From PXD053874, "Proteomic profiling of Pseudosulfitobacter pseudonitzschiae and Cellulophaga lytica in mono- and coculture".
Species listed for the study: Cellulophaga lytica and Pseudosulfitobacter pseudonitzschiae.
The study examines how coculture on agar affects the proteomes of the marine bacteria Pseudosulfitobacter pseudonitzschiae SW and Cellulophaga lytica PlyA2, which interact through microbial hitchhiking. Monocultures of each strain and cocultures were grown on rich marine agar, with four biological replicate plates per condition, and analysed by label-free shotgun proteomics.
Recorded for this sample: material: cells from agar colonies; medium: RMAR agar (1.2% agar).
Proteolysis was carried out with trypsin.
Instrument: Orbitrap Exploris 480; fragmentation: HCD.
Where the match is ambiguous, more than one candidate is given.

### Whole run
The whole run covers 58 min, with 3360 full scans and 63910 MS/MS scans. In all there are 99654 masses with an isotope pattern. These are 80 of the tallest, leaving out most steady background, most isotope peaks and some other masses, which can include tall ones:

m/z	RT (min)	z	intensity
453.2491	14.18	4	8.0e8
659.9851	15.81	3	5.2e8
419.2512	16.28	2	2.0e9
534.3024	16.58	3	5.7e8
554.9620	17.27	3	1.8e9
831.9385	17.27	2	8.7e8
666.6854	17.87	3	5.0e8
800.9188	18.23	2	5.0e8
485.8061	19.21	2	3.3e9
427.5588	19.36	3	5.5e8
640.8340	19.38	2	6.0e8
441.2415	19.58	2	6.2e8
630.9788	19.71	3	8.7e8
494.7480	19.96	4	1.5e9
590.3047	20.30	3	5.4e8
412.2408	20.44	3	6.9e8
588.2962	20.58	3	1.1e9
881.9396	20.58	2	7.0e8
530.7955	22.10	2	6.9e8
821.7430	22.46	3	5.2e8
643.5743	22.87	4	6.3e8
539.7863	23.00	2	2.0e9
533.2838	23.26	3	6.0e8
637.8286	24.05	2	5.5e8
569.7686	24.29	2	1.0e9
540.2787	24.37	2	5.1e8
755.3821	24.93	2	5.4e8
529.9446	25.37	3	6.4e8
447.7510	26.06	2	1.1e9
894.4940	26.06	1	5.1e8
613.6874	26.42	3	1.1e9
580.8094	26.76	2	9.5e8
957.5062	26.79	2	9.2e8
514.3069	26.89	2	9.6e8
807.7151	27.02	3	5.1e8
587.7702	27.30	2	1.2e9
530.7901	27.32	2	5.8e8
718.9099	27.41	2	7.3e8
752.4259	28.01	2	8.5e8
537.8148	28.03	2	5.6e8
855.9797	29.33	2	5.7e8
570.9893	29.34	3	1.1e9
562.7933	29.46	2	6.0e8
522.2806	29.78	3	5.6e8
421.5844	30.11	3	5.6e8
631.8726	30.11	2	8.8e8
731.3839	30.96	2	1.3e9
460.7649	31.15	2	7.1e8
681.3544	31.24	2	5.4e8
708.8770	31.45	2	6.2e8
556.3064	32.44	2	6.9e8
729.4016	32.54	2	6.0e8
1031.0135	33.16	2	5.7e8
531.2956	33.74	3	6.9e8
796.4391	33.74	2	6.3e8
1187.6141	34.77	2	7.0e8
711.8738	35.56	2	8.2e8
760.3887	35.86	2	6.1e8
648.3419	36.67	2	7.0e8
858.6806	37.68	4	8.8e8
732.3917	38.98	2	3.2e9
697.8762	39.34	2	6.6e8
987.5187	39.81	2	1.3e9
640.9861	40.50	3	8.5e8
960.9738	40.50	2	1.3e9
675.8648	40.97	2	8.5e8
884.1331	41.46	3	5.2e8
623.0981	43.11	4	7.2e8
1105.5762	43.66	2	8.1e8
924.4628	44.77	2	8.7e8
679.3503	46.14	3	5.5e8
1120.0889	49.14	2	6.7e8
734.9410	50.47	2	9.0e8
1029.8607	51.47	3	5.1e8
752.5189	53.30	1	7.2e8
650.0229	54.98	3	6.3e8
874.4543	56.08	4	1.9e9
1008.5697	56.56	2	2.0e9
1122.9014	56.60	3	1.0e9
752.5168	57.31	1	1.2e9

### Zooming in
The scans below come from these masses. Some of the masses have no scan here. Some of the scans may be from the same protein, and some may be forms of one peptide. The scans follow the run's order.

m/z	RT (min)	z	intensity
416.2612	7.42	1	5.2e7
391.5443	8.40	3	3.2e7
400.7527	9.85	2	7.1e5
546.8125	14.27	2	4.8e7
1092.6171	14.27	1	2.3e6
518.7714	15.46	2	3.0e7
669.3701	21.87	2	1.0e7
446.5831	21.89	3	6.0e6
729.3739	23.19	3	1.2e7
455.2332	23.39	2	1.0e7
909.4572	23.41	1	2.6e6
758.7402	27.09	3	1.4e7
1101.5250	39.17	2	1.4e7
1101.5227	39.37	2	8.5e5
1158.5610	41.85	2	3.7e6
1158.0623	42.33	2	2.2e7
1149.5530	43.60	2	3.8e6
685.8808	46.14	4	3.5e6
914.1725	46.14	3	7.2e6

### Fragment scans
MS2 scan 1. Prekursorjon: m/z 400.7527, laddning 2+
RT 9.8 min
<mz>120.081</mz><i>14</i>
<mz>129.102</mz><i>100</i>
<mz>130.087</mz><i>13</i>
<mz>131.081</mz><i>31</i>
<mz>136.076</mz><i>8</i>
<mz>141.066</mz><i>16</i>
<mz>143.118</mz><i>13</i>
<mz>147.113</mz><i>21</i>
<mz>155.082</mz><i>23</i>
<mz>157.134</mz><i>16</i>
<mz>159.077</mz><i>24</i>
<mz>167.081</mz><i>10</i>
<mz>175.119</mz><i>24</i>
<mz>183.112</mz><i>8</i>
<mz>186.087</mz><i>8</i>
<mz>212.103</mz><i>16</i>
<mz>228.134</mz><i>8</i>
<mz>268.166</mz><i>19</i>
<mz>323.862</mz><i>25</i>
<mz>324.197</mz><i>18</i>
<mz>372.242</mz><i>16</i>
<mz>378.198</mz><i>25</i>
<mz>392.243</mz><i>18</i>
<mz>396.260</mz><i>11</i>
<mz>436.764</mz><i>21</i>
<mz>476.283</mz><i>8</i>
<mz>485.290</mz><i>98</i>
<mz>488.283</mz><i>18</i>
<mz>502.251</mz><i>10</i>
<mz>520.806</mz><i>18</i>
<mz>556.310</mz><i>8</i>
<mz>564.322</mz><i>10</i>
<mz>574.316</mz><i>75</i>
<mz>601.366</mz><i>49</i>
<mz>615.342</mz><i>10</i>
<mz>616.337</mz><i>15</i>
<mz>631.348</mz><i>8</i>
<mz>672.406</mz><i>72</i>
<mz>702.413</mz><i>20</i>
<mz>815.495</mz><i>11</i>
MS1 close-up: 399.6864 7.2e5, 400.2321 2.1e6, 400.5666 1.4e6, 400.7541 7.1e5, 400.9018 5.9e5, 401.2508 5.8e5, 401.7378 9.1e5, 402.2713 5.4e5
What it could be: {"KAIEIAR": "90%"}
Protein: Threonine--tRNA ligase (thrS, F0RHF8)
Annotated peaks: 175.12 y1; 183.11 b2-NH3; 392.24 precursor-NH3++; 488.28 y4; 601.37 y5; 672.41 y6
Likely also present: ASAPGLKPVSGSK [z=3] - 147.11 y1; 159.08 b2; 378.20 y4; 574.32 y6; 702.41 y7; 815.50 y8

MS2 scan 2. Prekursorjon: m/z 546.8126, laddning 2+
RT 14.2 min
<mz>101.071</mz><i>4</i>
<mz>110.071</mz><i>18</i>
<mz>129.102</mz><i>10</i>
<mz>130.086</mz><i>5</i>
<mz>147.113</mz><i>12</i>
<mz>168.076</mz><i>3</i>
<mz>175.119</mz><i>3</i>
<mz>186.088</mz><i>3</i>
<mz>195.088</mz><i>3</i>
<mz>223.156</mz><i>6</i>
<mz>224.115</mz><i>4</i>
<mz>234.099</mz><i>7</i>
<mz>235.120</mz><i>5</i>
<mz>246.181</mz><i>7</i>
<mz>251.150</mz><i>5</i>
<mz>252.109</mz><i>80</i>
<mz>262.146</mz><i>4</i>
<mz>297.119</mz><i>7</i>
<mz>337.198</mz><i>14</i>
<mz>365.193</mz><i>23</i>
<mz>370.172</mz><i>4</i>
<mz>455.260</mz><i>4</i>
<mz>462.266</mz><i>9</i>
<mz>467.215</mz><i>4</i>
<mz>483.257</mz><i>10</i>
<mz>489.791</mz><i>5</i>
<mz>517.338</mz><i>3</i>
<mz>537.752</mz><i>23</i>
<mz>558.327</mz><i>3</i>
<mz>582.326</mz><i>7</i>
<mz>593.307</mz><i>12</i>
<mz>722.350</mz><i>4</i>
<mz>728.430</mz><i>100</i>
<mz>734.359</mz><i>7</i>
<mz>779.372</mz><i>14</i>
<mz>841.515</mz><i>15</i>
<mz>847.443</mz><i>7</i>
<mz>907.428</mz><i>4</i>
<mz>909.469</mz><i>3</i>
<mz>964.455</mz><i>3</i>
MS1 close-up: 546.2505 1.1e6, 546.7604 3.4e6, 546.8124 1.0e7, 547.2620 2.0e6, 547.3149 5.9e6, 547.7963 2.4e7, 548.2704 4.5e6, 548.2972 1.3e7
What it could be: {"GGHIPNTGIVK": "99%"}
Protein: Threonine--tRNA ligase (thrS, F0RHF8)
Annotated peaks: 110.07 Imm-H; 129.10 y1-H2O; 130.09 y1-NH3; 147.11 y1; 195.09 GH internal; 223.16 HI-CO internal; 224.12 a3; 234.10 b3-H2O; 246.18 y2; 251.15 HI internal; 252.11 b3; 337.20 a4; 365.19 b4; 370.17 PNTG internal; 483.26 PNTGI internal; 489.79 y9++; 517.34 y5; 582.33 PNTGIV internal; 728.43 y7; 734.36 b8; 841.52 y8; 847.44 b9
Likely also present: QGQGEMSLSR [z=2] - 175.12 y1; 186.09 b2; 462.27 y4; 593.31 y5; 722.35 y6; 779.37 y7; 907.43 y8; 964.46 y9

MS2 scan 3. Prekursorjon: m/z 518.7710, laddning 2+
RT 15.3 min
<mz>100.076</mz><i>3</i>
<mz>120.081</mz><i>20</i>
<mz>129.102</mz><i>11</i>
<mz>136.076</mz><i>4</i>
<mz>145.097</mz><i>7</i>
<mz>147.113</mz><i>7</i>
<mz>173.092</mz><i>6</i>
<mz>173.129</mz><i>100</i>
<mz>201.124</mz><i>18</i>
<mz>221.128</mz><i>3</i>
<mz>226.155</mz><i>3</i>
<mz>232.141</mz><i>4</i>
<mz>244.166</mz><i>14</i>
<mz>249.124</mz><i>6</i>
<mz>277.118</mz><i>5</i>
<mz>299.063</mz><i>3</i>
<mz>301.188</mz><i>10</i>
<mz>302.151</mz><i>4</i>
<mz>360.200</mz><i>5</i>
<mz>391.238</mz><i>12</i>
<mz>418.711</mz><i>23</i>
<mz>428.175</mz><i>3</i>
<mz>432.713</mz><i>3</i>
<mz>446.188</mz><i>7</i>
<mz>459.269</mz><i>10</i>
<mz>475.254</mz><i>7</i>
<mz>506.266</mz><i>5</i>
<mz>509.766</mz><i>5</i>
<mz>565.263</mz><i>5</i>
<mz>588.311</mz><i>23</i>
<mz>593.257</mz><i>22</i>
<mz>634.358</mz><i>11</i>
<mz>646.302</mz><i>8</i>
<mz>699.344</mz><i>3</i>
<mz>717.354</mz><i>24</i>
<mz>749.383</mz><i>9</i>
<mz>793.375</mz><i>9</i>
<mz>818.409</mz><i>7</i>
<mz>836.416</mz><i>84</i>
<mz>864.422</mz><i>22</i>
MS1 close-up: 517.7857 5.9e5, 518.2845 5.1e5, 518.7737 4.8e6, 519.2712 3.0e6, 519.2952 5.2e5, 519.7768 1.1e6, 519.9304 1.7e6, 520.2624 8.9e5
What it could be: {"SISDKDFPK": "99%"}
Protein: Threonine--tRNA ligase (thrS, F0RHF8)
Annotated peaks: 120.08 Imm-F; 129.10 y1-H2O; 147.11 y1; 173.13 a2; 201.12 b2; 226.16 y2-H2O; 244.17 y2; 391.24 y3; 418.71 y7++; 446.19 SDKD internal; 475.25 y8++; 506.27 y4; 509.77 precursor-H2O++; 634.36 y5; 646.30 b6; 749.38 y6; 793.38 b7; 818.41 y7-H2O; 836.42 y7
Likely also present: ATFEEVQGR [z=2] - 173.09 b2; 232.14 y2; 360.20 y3; 459.27 y4; 588.31 y5; 717.35 y6; 864.42 y7

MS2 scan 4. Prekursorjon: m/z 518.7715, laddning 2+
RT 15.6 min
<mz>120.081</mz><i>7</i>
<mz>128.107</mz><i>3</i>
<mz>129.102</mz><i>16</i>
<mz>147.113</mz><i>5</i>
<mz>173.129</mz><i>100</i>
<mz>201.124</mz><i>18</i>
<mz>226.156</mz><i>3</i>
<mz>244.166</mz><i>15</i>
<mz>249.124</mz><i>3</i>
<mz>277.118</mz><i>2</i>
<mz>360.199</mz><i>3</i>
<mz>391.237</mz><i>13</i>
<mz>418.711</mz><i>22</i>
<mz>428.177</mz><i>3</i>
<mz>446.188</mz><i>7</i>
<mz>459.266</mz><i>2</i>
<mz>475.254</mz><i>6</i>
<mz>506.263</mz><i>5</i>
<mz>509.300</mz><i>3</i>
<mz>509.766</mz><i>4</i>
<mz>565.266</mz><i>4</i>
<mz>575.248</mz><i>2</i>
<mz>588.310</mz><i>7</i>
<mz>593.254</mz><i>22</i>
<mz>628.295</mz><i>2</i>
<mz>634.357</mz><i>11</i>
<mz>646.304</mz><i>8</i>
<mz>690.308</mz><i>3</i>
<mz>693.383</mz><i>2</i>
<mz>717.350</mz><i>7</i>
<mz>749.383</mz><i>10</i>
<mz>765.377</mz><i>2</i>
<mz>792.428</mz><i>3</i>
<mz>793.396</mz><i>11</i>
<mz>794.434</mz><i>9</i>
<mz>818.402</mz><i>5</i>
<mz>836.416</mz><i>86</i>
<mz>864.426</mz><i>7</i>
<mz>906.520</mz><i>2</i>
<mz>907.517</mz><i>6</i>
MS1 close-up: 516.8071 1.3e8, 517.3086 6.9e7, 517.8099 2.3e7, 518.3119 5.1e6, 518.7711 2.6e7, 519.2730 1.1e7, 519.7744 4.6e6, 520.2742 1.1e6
Same precursor as scan 3 and at about the same time. Shared peaks include that scan's y2, y3, y4, y5, y6, y7, y7++ and y8++.
What it could be: {"SISDKDFPK": "99%"}
Protein: Threonine--tRNA ligase (thrS, F0RHF8)
Annotated peaks: 120.08 Imm-F; 129.10 y1-H2O; 147.11 y1; 173.13 a2; 201.12 b2; 226.16 y2-H2O; 244.17 y2; 391.24 y3; 418.71 y7++; 446.19 SDKD internal; 475.25 y8++; 506.26 y4; 509.77 precursor-H2O++; 628.30 b6-H2O; 634.36 y5; 646.30 b6; 749.38 y6; 818.40 y7-H2O; 836.42 y7
Likely also present: ATFEEVQGR [z=2] - 360.20 y3; 459.27 y4; 588.31 y5; 717.35 y6; 864.43 y7

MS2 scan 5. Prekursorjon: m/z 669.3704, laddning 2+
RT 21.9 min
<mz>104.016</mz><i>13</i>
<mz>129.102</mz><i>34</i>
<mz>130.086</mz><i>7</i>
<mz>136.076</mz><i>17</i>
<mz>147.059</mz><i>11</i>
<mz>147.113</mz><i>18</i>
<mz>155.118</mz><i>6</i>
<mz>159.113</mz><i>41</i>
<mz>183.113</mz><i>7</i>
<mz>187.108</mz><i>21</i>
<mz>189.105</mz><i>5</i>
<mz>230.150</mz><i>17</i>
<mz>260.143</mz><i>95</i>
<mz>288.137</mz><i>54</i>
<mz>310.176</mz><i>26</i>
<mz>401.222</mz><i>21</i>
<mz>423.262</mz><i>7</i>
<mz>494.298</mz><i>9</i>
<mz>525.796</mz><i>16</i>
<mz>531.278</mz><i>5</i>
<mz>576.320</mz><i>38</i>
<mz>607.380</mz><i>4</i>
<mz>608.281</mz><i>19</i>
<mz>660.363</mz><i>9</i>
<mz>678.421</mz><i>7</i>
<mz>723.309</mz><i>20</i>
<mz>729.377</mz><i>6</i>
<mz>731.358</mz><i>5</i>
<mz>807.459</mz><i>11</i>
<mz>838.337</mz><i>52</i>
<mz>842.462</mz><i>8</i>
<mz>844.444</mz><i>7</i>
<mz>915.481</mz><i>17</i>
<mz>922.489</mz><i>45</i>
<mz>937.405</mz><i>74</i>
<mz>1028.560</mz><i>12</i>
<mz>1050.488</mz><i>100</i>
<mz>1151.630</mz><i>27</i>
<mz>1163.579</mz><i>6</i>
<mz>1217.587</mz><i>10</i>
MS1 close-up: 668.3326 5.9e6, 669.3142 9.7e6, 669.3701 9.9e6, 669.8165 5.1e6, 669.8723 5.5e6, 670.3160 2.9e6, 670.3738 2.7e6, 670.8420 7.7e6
What it could be: {"SVTKDEALALYK": "99%"}
Protein: Threonine--tRNA ligase (thrS, F0RHF8)
Annotated peaks: 129.10 y1-H2O; 130.09 y1-NH3; 136.08 Imm-Y; 147.11 y1; 159.11 a2; 187.11 b2; 310.18 y2; 423.26 y3; 494.30 y4; 525.80 y9++; 531.28 b5; 576.32 y10++; 607.38 y5; 660.36 precursor-H2O++; 678.42 y6; 731.36 b7; 807.46 y7; 844.44 b8; 915.48 b9; 922.49 y8; 1028.56 b10; 1151.63 y10

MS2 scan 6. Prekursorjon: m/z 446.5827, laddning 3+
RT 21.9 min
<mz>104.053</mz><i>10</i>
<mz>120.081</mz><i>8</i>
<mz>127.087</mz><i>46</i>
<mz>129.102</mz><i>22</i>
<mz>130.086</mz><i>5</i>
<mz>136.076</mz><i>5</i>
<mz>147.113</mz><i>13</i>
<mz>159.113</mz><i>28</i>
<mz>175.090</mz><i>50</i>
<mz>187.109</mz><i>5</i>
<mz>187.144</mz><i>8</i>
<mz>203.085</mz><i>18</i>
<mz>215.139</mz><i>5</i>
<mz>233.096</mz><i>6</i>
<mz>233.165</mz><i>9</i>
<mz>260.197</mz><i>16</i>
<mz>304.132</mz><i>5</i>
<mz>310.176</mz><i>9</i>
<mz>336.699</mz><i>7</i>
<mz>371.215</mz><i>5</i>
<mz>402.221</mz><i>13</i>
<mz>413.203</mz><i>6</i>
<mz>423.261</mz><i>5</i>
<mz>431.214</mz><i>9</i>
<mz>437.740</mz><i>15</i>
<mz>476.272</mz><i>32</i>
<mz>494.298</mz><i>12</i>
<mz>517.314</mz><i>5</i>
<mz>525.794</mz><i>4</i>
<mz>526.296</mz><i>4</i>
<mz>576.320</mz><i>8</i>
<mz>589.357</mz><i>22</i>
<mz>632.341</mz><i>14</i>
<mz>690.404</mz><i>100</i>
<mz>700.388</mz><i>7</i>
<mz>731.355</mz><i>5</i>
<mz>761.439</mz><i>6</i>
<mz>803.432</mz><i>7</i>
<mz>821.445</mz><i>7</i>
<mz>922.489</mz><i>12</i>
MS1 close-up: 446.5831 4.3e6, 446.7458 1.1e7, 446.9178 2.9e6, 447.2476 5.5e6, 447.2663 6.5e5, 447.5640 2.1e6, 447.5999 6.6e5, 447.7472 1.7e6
The same neutral mass as scan 5, in a different charge state and at about the same time. The peaks in common include scan 5's b7, y1, y2, y3, y4, y8, y9++ and y10++.
What it could be: {"SVTKDEALALYK": "99%"}
Protein: Threonine--tRNA ligase (thrS, F0RHF8)
Annotated peaks: 129.10 y1-H2O; 130.09 y1-NH3; 136.08 Imm-Y; 147.11 y1; 159.11 a2; 187.11 b2; 310.18 y2; 423.26 y3; 494.30 y4; 525.79 y9++; 526.30 y9++ 13C; 576.32 y10++; 731.36 b7; 922.49 y8
Likely also present: AMTISEIK [z=2] - 203.09 b2; 260.20 y2; 304.13 b3; 476.27 y4; 589.36 y5; 690.40 y6; 821.45 y7

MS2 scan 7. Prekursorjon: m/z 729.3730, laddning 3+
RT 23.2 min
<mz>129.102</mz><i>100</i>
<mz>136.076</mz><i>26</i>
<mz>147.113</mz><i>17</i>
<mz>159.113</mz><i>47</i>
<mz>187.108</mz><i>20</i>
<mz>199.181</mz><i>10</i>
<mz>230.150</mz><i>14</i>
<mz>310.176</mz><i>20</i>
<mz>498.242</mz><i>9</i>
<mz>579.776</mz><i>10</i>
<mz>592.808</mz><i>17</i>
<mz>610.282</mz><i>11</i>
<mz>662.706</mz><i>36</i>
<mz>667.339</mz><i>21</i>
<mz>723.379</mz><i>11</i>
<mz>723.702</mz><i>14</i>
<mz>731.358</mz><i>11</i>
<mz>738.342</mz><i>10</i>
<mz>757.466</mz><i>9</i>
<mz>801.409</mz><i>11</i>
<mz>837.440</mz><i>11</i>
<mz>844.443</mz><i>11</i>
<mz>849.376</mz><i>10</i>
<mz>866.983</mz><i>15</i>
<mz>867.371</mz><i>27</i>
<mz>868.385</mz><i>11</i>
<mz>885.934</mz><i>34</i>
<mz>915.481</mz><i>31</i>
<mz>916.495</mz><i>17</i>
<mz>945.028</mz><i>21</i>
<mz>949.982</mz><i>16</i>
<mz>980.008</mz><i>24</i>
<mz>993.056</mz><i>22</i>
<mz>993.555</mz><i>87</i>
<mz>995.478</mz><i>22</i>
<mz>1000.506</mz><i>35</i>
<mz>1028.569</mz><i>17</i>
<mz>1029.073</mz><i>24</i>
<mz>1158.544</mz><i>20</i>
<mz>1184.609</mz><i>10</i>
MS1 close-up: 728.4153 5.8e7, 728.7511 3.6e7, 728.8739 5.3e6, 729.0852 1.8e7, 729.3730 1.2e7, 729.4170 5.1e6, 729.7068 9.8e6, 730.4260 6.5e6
Relative to scan 6, this peptide measures about 848.37 Da heavier. Shared peaks include that scan's b2, b7, y1 and y2. Moved by the same mass, divided by the ion's charge: scan 6's y9++ to 949.98 (y16++ here), y10++ to 1000.51 (y17++ here).
What it could be: {"SVTKDEALALYKEQGNEYK": "99%"}
Protein: Threonine--tRNA ligase (thrS, F0RHF8)
Annotated peaks: 129.10 y1-H2O; 136.08 Imm-Y; 147.11 y1; 159.11 a2; 187.11 b2; 230.15 TK internal; 310.18 y2; 498.24 y8++; 579.78 y9++; 610.28 y5; 667.34 y17+++; 723.70 precursor-NH3+++; 731.36 b7; 738.34 y6; 844.44 b8; 849.38 y7-H2O; 885.93 y15++; 915.48 b9; 949.98 y16++; 995.48 y8; 1000.51 y17++; 1028.57 b10; 1158.54 y9

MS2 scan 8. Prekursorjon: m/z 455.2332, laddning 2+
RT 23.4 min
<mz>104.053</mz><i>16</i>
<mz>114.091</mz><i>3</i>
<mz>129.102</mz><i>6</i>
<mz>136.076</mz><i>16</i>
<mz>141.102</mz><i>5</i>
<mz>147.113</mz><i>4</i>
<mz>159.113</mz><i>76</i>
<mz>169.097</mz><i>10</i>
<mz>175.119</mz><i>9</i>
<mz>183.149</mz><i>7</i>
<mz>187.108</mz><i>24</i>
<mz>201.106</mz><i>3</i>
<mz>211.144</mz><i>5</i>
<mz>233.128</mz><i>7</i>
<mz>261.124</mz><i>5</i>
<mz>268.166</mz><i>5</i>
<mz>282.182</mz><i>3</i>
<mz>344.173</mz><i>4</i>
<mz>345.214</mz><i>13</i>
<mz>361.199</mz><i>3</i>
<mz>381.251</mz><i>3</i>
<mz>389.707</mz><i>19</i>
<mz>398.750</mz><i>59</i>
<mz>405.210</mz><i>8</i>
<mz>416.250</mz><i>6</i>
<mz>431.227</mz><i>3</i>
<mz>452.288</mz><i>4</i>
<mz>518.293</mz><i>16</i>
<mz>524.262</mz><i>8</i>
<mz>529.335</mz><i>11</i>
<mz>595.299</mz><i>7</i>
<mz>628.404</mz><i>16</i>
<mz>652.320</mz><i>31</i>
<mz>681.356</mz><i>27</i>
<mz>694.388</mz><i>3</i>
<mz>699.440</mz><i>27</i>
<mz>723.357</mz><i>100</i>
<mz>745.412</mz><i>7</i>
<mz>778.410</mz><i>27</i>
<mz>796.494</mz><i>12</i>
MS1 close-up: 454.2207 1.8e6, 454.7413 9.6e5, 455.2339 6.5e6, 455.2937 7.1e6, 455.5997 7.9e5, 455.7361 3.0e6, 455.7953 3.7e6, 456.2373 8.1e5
What it could be: {"SVAGAYWR": "99%"}
Protein: Threonine--tRNA ligase (thrS, F0RHF8)
Annotated peaks: 136.08 Imm-Y; 159.11 a2; 169.10 b2-H2O; 175.12 y1; 187.11 b2; 344.17 y2-NH3; 361.20 y2; 524.26 y3; 595.30 y4; 652.32 y5; 723.36 y6

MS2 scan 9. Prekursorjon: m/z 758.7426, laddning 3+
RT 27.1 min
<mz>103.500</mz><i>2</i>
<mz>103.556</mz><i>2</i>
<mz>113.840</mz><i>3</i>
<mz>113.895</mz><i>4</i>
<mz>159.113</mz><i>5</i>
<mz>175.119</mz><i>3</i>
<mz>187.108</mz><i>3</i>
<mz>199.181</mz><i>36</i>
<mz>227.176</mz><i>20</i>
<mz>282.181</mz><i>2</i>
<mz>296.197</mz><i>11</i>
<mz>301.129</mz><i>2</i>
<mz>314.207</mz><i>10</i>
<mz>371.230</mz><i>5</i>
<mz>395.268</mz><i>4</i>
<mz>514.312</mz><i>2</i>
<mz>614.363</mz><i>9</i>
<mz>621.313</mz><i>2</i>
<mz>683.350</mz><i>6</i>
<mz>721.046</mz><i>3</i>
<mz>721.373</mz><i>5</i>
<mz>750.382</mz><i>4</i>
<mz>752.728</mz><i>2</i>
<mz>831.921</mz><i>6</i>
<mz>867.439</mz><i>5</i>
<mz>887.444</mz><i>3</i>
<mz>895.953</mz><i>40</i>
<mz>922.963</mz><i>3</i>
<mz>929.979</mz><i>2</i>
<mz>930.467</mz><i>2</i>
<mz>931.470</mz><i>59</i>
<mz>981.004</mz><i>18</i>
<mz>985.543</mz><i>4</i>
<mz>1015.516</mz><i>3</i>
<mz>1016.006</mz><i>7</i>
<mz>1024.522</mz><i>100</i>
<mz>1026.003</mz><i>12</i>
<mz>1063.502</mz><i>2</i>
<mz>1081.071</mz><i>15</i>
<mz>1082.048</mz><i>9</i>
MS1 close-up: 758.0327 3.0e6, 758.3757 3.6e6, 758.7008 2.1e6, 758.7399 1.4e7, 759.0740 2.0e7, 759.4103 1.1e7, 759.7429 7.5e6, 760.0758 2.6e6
What it could be: {"ILSVAGAYWRGDENKPQLTR": "99%"}
Protein: Threonine--tRNA ligase (thrS, F0RHF8)
Annotated peaks: 159.11 SV-CO internal; 175.12 y1; 187.11 SV internal; 199.18 a2; 227.18 b2; 296.20 b3-H2O; 314.21 b3; 371.23 LSVA internal; 395.27 b4-H2O; 614.36 y5; 683.35 y18+++; 721.05 y19+++; 752.73 precursor-H2O+++; 831.92 y13++; 867.44 y14++; 887.44 y15-NH3++; 895.95 y15++; 922.96 y16-NH3++; 931.47 y16++; 981.00 y17++; 985.54 y8; 1015.52 y18-H2O++; 1016.01 y18-NH3++; 1024.52 y18++; 1081.07 y19++

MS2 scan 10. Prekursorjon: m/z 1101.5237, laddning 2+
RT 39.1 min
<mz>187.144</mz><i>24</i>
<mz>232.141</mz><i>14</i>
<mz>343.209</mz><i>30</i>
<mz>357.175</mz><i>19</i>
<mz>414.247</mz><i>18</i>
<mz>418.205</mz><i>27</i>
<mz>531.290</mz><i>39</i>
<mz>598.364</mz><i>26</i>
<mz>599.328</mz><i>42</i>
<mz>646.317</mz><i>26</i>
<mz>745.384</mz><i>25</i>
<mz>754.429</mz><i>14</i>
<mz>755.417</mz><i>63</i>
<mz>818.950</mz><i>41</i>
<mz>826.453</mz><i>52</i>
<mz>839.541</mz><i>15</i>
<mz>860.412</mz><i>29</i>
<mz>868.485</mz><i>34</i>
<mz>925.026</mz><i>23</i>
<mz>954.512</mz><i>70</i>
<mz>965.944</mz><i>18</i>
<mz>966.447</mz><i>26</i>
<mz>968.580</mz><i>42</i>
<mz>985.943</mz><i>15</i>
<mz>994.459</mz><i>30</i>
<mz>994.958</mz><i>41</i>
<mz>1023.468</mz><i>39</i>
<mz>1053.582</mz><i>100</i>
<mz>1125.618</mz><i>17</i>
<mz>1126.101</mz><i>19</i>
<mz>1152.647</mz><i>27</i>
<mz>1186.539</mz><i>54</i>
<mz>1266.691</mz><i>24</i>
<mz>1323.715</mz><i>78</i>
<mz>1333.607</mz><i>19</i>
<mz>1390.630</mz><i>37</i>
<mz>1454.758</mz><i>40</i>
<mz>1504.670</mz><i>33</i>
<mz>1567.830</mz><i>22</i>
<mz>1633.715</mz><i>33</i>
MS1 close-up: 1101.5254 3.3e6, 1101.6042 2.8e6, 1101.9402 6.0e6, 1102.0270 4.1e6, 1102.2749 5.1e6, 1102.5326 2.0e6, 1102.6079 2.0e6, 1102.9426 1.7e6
What it could be: {"TIGPSIENGFYYDVDLGEGR": "99%"}
Protein: Threonine--tRNA ligase (thrS, F0RHF8)
Annotated peaks: 187.14 a2; 232.14 y2; 357.18 IEN internal; 418.21 y4; 531.29 y5; 646.32 y6; 745.38 y7; 860.41 y8; 965.94 y17++; 966.45 y17++ 13C; 985.94 y18-NH3++; 994.46 y18++; 994.96 y18++ 13C; 1023.47 y9; 1186.54 y10; 1333.61 y11; 1390.63 y12; 1504.67 y13; 1633.72 y14

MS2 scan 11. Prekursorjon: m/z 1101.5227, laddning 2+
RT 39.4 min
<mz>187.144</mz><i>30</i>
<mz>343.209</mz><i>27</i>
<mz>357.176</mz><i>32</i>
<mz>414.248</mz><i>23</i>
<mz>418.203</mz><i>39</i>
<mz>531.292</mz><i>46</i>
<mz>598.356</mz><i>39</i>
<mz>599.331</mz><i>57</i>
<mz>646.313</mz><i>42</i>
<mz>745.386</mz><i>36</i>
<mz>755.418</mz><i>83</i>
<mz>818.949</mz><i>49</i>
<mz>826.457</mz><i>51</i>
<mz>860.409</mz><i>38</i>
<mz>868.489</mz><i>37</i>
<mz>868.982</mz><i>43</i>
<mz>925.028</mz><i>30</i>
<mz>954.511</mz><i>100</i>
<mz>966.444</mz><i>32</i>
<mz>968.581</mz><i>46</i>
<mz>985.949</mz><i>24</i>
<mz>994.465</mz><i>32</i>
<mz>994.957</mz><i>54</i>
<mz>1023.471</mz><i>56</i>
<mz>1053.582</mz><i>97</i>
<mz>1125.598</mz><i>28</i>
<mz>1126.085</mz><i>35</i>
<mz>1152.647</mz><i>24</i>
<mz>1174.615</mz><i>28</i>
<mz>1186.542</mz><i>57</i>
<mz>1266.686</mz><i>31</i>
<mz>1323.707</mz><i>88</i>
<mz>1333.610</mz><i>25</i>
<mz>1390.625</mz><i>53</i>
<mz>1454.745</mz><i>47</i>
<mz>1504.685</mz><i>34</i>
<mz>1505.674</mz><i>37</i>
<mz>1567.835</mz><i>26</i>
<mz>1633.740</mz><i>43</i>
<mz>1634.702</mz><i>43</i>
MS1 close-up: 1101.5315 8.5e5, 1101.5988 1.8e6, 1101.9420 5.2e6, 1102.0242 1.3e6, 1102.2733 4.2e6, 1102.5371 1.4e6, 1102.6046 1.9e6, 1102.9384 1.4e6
The same precursor as scan 10 and at about the same time. The peaks in common include scan 10's y8, y9, y10, y11, y12, y13, y14 and y18++.
What it could be: {"TIGPSIENGFYYDVDLGEGR": "99%"}
Protein: Threonine--tRNA ligase (thrS, F0RHF8)
Annotated peaks: 187.14 a2; 357.18 IEN internal; 418.20 y4; 531.29 y5; 646.31 y6; 745.39 y7; 860.41 y8; 985.95 y18-NH3++; 994.47 y18++; 1023.47 y9; 1186.54 y10; 1333.61 y11; 1390.63 y12; 1504.69 y13; 1633.74 y14

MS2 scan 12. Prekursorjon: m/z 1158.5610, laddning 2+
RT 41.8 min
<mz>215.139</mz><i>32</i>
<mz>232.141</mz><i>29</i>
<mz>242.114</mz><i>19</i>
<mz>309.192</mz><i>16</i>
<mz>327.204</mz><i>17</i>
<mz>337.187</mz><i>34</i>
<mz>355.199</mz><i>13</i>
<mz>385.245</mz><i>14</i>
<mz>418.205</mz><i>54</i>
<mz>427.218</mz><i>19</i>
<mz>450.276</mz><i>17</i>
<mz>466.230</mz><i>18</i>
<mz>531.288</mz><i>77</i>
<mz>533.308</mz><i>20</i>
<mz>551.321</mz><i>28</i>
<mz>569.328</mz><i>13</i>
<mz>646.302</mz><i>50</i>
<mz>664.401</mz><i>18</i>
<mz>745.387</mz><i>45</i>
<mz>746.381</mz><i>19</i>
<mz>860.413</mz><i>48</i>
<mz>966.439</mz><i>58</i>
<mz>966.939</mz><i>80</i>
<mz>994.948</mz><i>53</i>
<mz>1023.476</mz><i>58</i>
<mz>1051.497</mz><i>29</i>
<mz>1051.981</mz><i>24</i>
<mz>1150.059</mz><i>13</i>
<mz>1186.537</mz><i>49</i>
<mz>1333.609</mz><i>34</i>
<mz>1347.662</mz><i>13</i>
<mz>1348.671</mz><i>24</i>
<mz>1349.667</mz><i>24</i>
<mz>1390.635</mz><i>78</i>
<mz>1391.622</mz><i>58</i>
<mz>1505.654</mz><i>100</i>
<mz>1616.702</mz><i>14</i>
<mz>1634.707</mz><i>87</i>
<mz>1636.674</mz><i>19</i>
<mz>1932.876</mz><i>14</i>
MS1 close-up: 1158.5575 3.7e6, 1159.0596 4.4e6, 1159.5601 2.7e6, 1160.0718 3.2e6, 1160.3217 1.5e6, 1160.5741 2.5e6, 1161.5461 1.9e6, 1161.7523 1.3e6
Relative to scan 10, the neutral mass is about 114.07 Da heavier. Shared peaks include scan 10's y4, y5, y7, y8, y9, y10, y11 and y12. Moved by the same mass, divided by the ion's charge: that scan's y18++ to 1051.50 (y19++ here).
What it could be: {"LTIGPSIEN(+0.98)GFYYDVDLGEGR": "98%"}
Protein: Threonine--tRNA ligase (thrS, F0RHF8)
Annotated peaks: 215.14 b2; 232.14 y2; 242.11 GPS internal; 355.20 IGPS internal; 385.25 b4; 418.21 y4; 427.22 PSIE internal; 531.29 y5; 551.32 b6-H2O; 569.33 b6; 664.40 b7-H2O; 745.39 y7; 860.41 y8; 966.44 y17++; 966.94 y17++ 13C; 994.95 y18++; 1023.48 y9; 1051.50 y19++; 1186.54 y10; 1333.61 y11; 1390.64 y12; 1505.65 y13; 1616.70 y14-H2O; 1634.71 y14

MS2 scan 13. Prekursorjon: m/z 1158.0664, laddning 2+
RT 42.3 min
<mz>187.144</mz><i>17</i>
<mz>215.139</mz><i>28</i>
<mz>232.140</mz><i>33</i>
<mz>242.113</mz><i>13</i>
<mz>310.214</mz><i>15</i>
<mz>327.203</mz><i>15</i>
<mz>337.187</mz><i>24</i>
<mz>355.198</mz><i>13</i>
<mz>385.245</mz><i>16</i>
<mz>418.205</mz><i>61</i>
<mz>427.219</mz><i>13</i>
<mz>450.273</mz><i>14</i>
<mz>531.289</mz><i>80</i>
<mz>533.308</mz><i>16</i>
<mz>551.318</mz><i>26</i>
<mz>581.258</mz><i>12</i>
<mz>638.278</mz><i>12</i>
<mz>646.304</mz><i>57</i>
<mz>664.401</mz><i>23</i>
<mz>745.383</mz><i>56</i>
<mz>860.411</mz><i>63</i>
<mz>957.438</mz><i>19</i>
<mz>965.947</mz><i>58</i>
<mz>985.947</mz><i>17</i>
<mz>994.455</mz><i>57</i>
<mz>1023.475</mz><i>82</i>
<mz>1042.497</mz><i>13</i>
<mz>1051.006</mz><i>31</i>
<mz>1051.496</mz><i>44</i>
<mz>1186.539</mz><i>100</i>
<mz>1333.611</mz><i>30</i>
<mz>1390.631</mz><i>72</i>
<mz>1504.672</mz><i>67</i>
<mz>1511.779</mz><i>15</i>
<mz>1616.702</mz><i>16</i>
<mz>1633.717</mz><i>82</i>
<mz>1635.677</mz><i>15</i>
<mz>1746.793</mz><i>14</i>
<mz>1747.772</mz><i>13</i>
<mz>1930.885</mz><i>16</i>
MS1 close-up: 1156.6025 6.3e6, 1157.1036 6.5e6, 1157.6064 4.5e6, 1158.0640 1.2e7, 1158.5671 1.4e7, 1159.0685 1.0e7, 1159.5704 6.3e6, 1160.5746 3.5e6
Relative to scan 12, this peptide measures about 0.99 Da lighter. Shared peaks include that scan's y4, y5, y7, y8, y9, y10, y11 and y12. Shifted by that mass, divided by the ion's charge: that scan's y13 to 1504.67, y14 to 1633.72, y17++ to 965.95, y18++ to 994.46, y19++ to 1051.01.
What it could be: {"LTIGPSIENGFYYDVDLGEGR": "99%"}
Protein: Threonine--tRNA ligase (thrS, F0RHF8)
Annotated peaks: 187.14 a2; 215.14 b2; 232.14 y2; 242.11 GPS internal; 310.21 b3-H2O; 355.20 IGPS internal; 385.25 b4; 418.21 y4; 427.22 PSIE internal; 531.29 y5; 551.32 b6-H2O; 664.40 b7-H2O; 745.38 y7; 860.41 y8; 957.44 y17-NH3++; 965.95 y17++; 985.95 y18-NH3++; 994.46 y18++; 1023.48 y9; 1051.01 y19++; 1186.54 y10; 1333.61 y11; 1390.63 y12; 1504.67 y13; 1616.70 y14-NH3; 1633.72 y14; 1746.79 y15; 1930.89 y17

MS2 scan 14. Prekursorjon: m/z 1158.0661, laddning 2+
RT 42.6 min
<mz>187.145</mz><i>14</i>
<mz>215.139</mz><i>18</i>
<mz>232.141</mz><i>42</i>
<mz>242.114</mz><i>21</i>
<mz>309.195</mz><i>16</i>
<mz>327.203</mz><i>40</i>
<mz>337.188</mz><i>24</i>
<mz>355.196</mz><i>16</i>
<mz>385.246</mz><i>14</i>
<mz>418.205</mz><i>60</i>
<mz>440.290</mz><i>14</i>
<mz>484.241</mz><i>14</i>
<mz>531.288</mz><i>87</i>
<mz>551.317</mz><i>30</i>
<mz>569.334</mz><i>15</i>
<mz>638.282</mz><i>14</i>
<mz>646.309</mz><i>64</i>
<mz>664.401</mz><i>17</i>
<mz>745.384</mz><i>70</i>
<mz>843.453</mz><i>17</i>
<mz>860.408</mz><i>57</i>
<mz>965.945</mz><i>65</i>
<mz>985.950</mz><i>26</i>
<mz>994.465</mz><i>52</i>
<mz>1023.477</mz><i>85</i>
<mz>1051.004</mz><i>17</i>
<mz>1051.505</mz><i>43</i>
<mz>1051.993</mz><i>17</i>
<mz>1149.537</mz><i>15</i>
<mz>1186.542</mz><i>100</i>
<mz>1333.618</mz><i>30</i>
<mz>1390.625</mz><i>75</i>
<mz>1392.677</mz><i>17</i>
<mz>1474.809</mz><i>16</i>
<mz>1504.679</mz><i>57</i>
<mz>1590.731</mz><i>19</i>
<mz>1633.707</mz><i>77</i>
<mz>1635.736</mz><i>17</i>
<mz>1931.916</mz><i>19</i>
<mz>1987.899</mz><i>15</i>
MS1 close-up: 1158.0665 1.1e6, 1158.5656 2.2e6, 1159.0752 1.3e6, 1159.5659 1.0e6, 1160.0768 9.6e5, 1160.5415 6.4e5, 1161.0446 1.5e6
Same precursor as scan 13 and at about the same time. Recurring here: that scan's y10, y11, y12, y13, y14, y17++, y18++ and y19++.
What it could be: {"LTIGPSIENGFYYDVDLGEGR": "99%"}
Protein: Threonine--tRNA ligase (thrS, F0RHF8)
Annotated peaks: 187.15 a2; 215.14 b2; 232.14 y2; 242.11 GPS internal; 355.20 IGPS internal; 385.25 b4; 418.21 y4; 531.29 y5; 551.32 b6-H2O; 569.33 b6; 646.31 y6; 664.40 b7-H2O; 745.38 y7; 860.41 y8; 965.95 y17++; 985.95 y18-NH3++; 994.47 y18++; 1023.48 y9; 1051.00 y19++; 1149.54 precursor-NH3++; 1186.54 y10; 1333.62 y11; 1390.63 y12; 1504.68 y13; 1633.71 y14; 1987.90 y18

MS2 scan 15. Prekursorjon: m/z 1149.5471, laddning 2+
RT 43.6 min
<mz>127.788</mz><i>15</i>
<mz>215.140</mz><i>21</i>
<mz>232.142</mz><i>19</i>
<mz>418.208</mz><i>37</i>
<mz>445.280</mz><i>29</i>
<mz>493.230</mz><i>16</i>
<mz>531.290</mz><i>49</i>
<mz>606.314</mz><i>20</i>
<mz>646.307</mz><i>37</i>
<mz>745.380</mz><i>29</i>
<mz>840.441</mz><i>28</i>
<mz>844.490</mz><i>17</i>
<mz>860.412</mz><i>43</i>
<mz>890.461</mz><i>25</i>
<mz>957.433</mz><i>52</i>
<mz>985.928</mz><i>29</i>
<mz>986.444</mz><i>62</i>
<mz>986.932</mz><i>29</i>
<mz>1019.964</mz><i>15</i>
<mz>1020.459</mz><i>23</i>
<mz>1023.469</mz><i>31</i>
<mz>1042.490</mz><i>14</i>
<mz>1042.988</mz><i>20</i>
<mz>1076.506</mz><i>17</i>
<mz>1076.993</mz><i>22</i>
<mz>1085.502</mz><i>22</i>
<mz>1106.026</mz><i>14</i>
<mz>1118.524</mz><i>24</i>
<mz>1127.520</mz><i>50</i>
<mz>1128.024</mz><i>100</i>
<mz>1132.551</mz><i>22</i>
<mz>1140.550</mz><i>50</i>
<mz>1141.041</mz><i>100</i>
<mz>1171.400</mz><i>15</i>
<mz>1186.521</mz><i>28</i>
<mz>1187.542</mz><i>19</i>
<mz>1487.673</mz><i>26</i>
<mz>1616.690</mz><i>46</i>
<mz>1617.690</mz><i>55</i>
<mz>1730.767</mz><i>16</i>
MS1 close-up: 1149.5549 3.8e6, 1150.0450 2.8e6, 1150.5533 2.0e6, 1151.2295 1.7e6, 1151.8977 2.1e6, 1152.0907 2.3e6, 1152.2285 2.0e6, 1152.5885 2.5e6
What it could be: {"LTIGPSIEN(-17.03)GFYYDVDLGEGR": "40%"}
Protein: Threonine--tRNA ligase (thrS, F0RHF8), if the peptide is right
Annotated peaks: 215.14 b2; 232.14 y2; 418.21 y4; 531.29 y5; 646.31 y6; 745.38 y7; 860.41 y8; 890.46 b9-H2O; 957.43 y17++; 985.93 y18++; 1023.47 y9; 1042.49 y19++; 1042.99 y19++ 13C; 1140.55 precursor-H2O++; 1141.04 precursor-NH3++; 1186.52 y10; 1487.67 y13; 1616.69 y14; 1617.69 y14 13C

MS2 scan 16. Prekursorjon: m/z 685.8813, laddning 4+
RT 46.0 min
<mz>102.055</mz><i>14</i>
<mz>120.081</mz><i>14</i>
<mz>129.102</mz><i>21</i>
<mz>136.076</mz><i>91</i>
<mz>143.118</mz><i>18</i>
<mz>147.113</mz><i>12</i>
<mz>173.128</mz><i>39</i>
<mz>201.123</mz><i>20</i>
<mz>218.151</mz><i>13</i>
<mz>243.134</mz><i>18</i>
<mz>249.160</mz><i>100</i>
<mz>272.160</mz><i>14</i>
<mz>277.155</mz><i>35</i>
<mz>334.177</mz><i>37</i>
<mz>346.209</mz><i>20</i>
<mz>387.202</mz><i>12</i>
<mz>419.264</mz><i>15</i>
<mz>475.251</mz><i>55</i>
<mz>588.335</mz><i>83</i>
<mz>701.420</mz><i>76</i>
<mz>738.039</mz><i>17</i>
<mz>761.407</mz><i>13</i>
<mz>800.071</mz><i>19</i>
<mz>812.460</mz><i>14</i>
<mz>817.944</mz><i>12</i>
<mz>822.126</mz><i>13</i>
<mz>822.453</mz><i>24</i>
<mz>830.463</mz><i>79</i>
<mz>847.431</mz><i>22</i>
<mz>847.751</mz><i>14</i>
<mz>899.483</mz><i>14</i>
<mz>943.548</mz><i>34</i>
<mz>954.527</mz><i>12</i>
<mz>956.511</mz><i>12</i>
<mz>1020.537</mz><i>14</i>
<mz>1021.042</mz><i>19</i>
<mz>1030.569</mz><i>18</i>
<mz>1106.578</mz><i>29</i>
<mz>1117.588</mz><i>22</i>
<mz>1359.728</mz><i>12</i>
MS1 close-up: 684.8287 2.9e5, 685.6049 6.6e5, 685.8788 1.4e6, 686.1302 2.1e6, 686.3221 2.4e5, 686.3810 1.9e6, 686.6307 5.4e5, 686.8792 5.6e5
What it could be: {"IYGISFPKQKELTEYLELLEQAK": "90%"}
Protein: Threonine--tRNA ligase (thrS, F0RHF8)
Annotated peaks: 102.06 Imm-E; 120.08 Imm-F; 129.10 y1-H2O; 136.08 Imm-Y; 147.11 y1; 201.12 y2-NH3; 218.15 y2; 243.13 EL internal; 249.16 a2; 277.16 b2; 334.18 b3; 346.21 y3; 475.25 y4; 588.34 y5; 701.42 y6; 812.46 y7-H2O; 817.94 b14++; 830.46 y7; 899.48 b15++; 943.55 y8; 1020.54 b17++; 1021.04 b17++ 13C; 1030.57 y17++

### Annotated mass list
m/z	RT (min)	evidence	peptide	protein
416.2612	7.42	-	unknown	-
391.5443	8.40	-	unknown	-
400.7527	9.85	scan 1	KAIEIAR	thrS
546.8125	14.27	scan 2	GGHIPNTGIVK	thrS
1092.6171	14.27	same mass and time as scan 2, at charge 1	GGHIPNTGIVK	thrS
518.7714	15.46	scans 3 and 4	SISDKDFPK	thrS
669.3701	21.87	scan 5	SVTKDEALALYK	thrS
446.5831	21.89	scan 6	SVTKDEALALYK	thrS
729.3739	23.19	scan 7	SVTKDEALALYKEQGNEYK	thrS
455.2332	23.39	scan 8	SVAGAYWR	thrS
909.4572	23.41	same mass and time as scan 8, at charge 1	SVAGAYWR	thrS
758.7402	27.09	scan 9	ILSVAGAYWRGDENKPQLTR	thrS
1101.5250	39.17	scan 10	TIGPSIENGFYYDVDLGEGR	thrS
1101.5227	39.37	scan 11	TIGPSIENGFYYDVDLGEGR	thrS
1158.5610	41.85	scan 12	LTIGPSIEN(+0.98)GFYYDVDLGEGR	thrS
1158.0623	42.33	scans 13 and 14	LTIGPSIENGFYYDVDLGEGR	thrS
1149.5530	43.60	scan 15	LTIGPSIEN(-17.03)GFYYDVDLGEGR (only a guess)	thrS, if the peptide is right
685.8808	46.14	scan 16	IYGISFPKQKELTEYLELLEQAK	thrS
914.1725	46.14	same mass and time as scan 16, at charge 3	IYGISFPKQKELTEYLELLEQAK	thrS

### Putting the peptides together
- Scans 1, 2, 3, 4, 5, 6, 7, 8, 9, 10, 11, 12, 13, 14 and 16: 10 peptides of Threonine--tRNA ligase (thrS, F0RHF8). These scans cover residues 92-121, 125-131, 140-158, 184-194 and 198-240 of its 647 residues. Scan 15 may belong here too.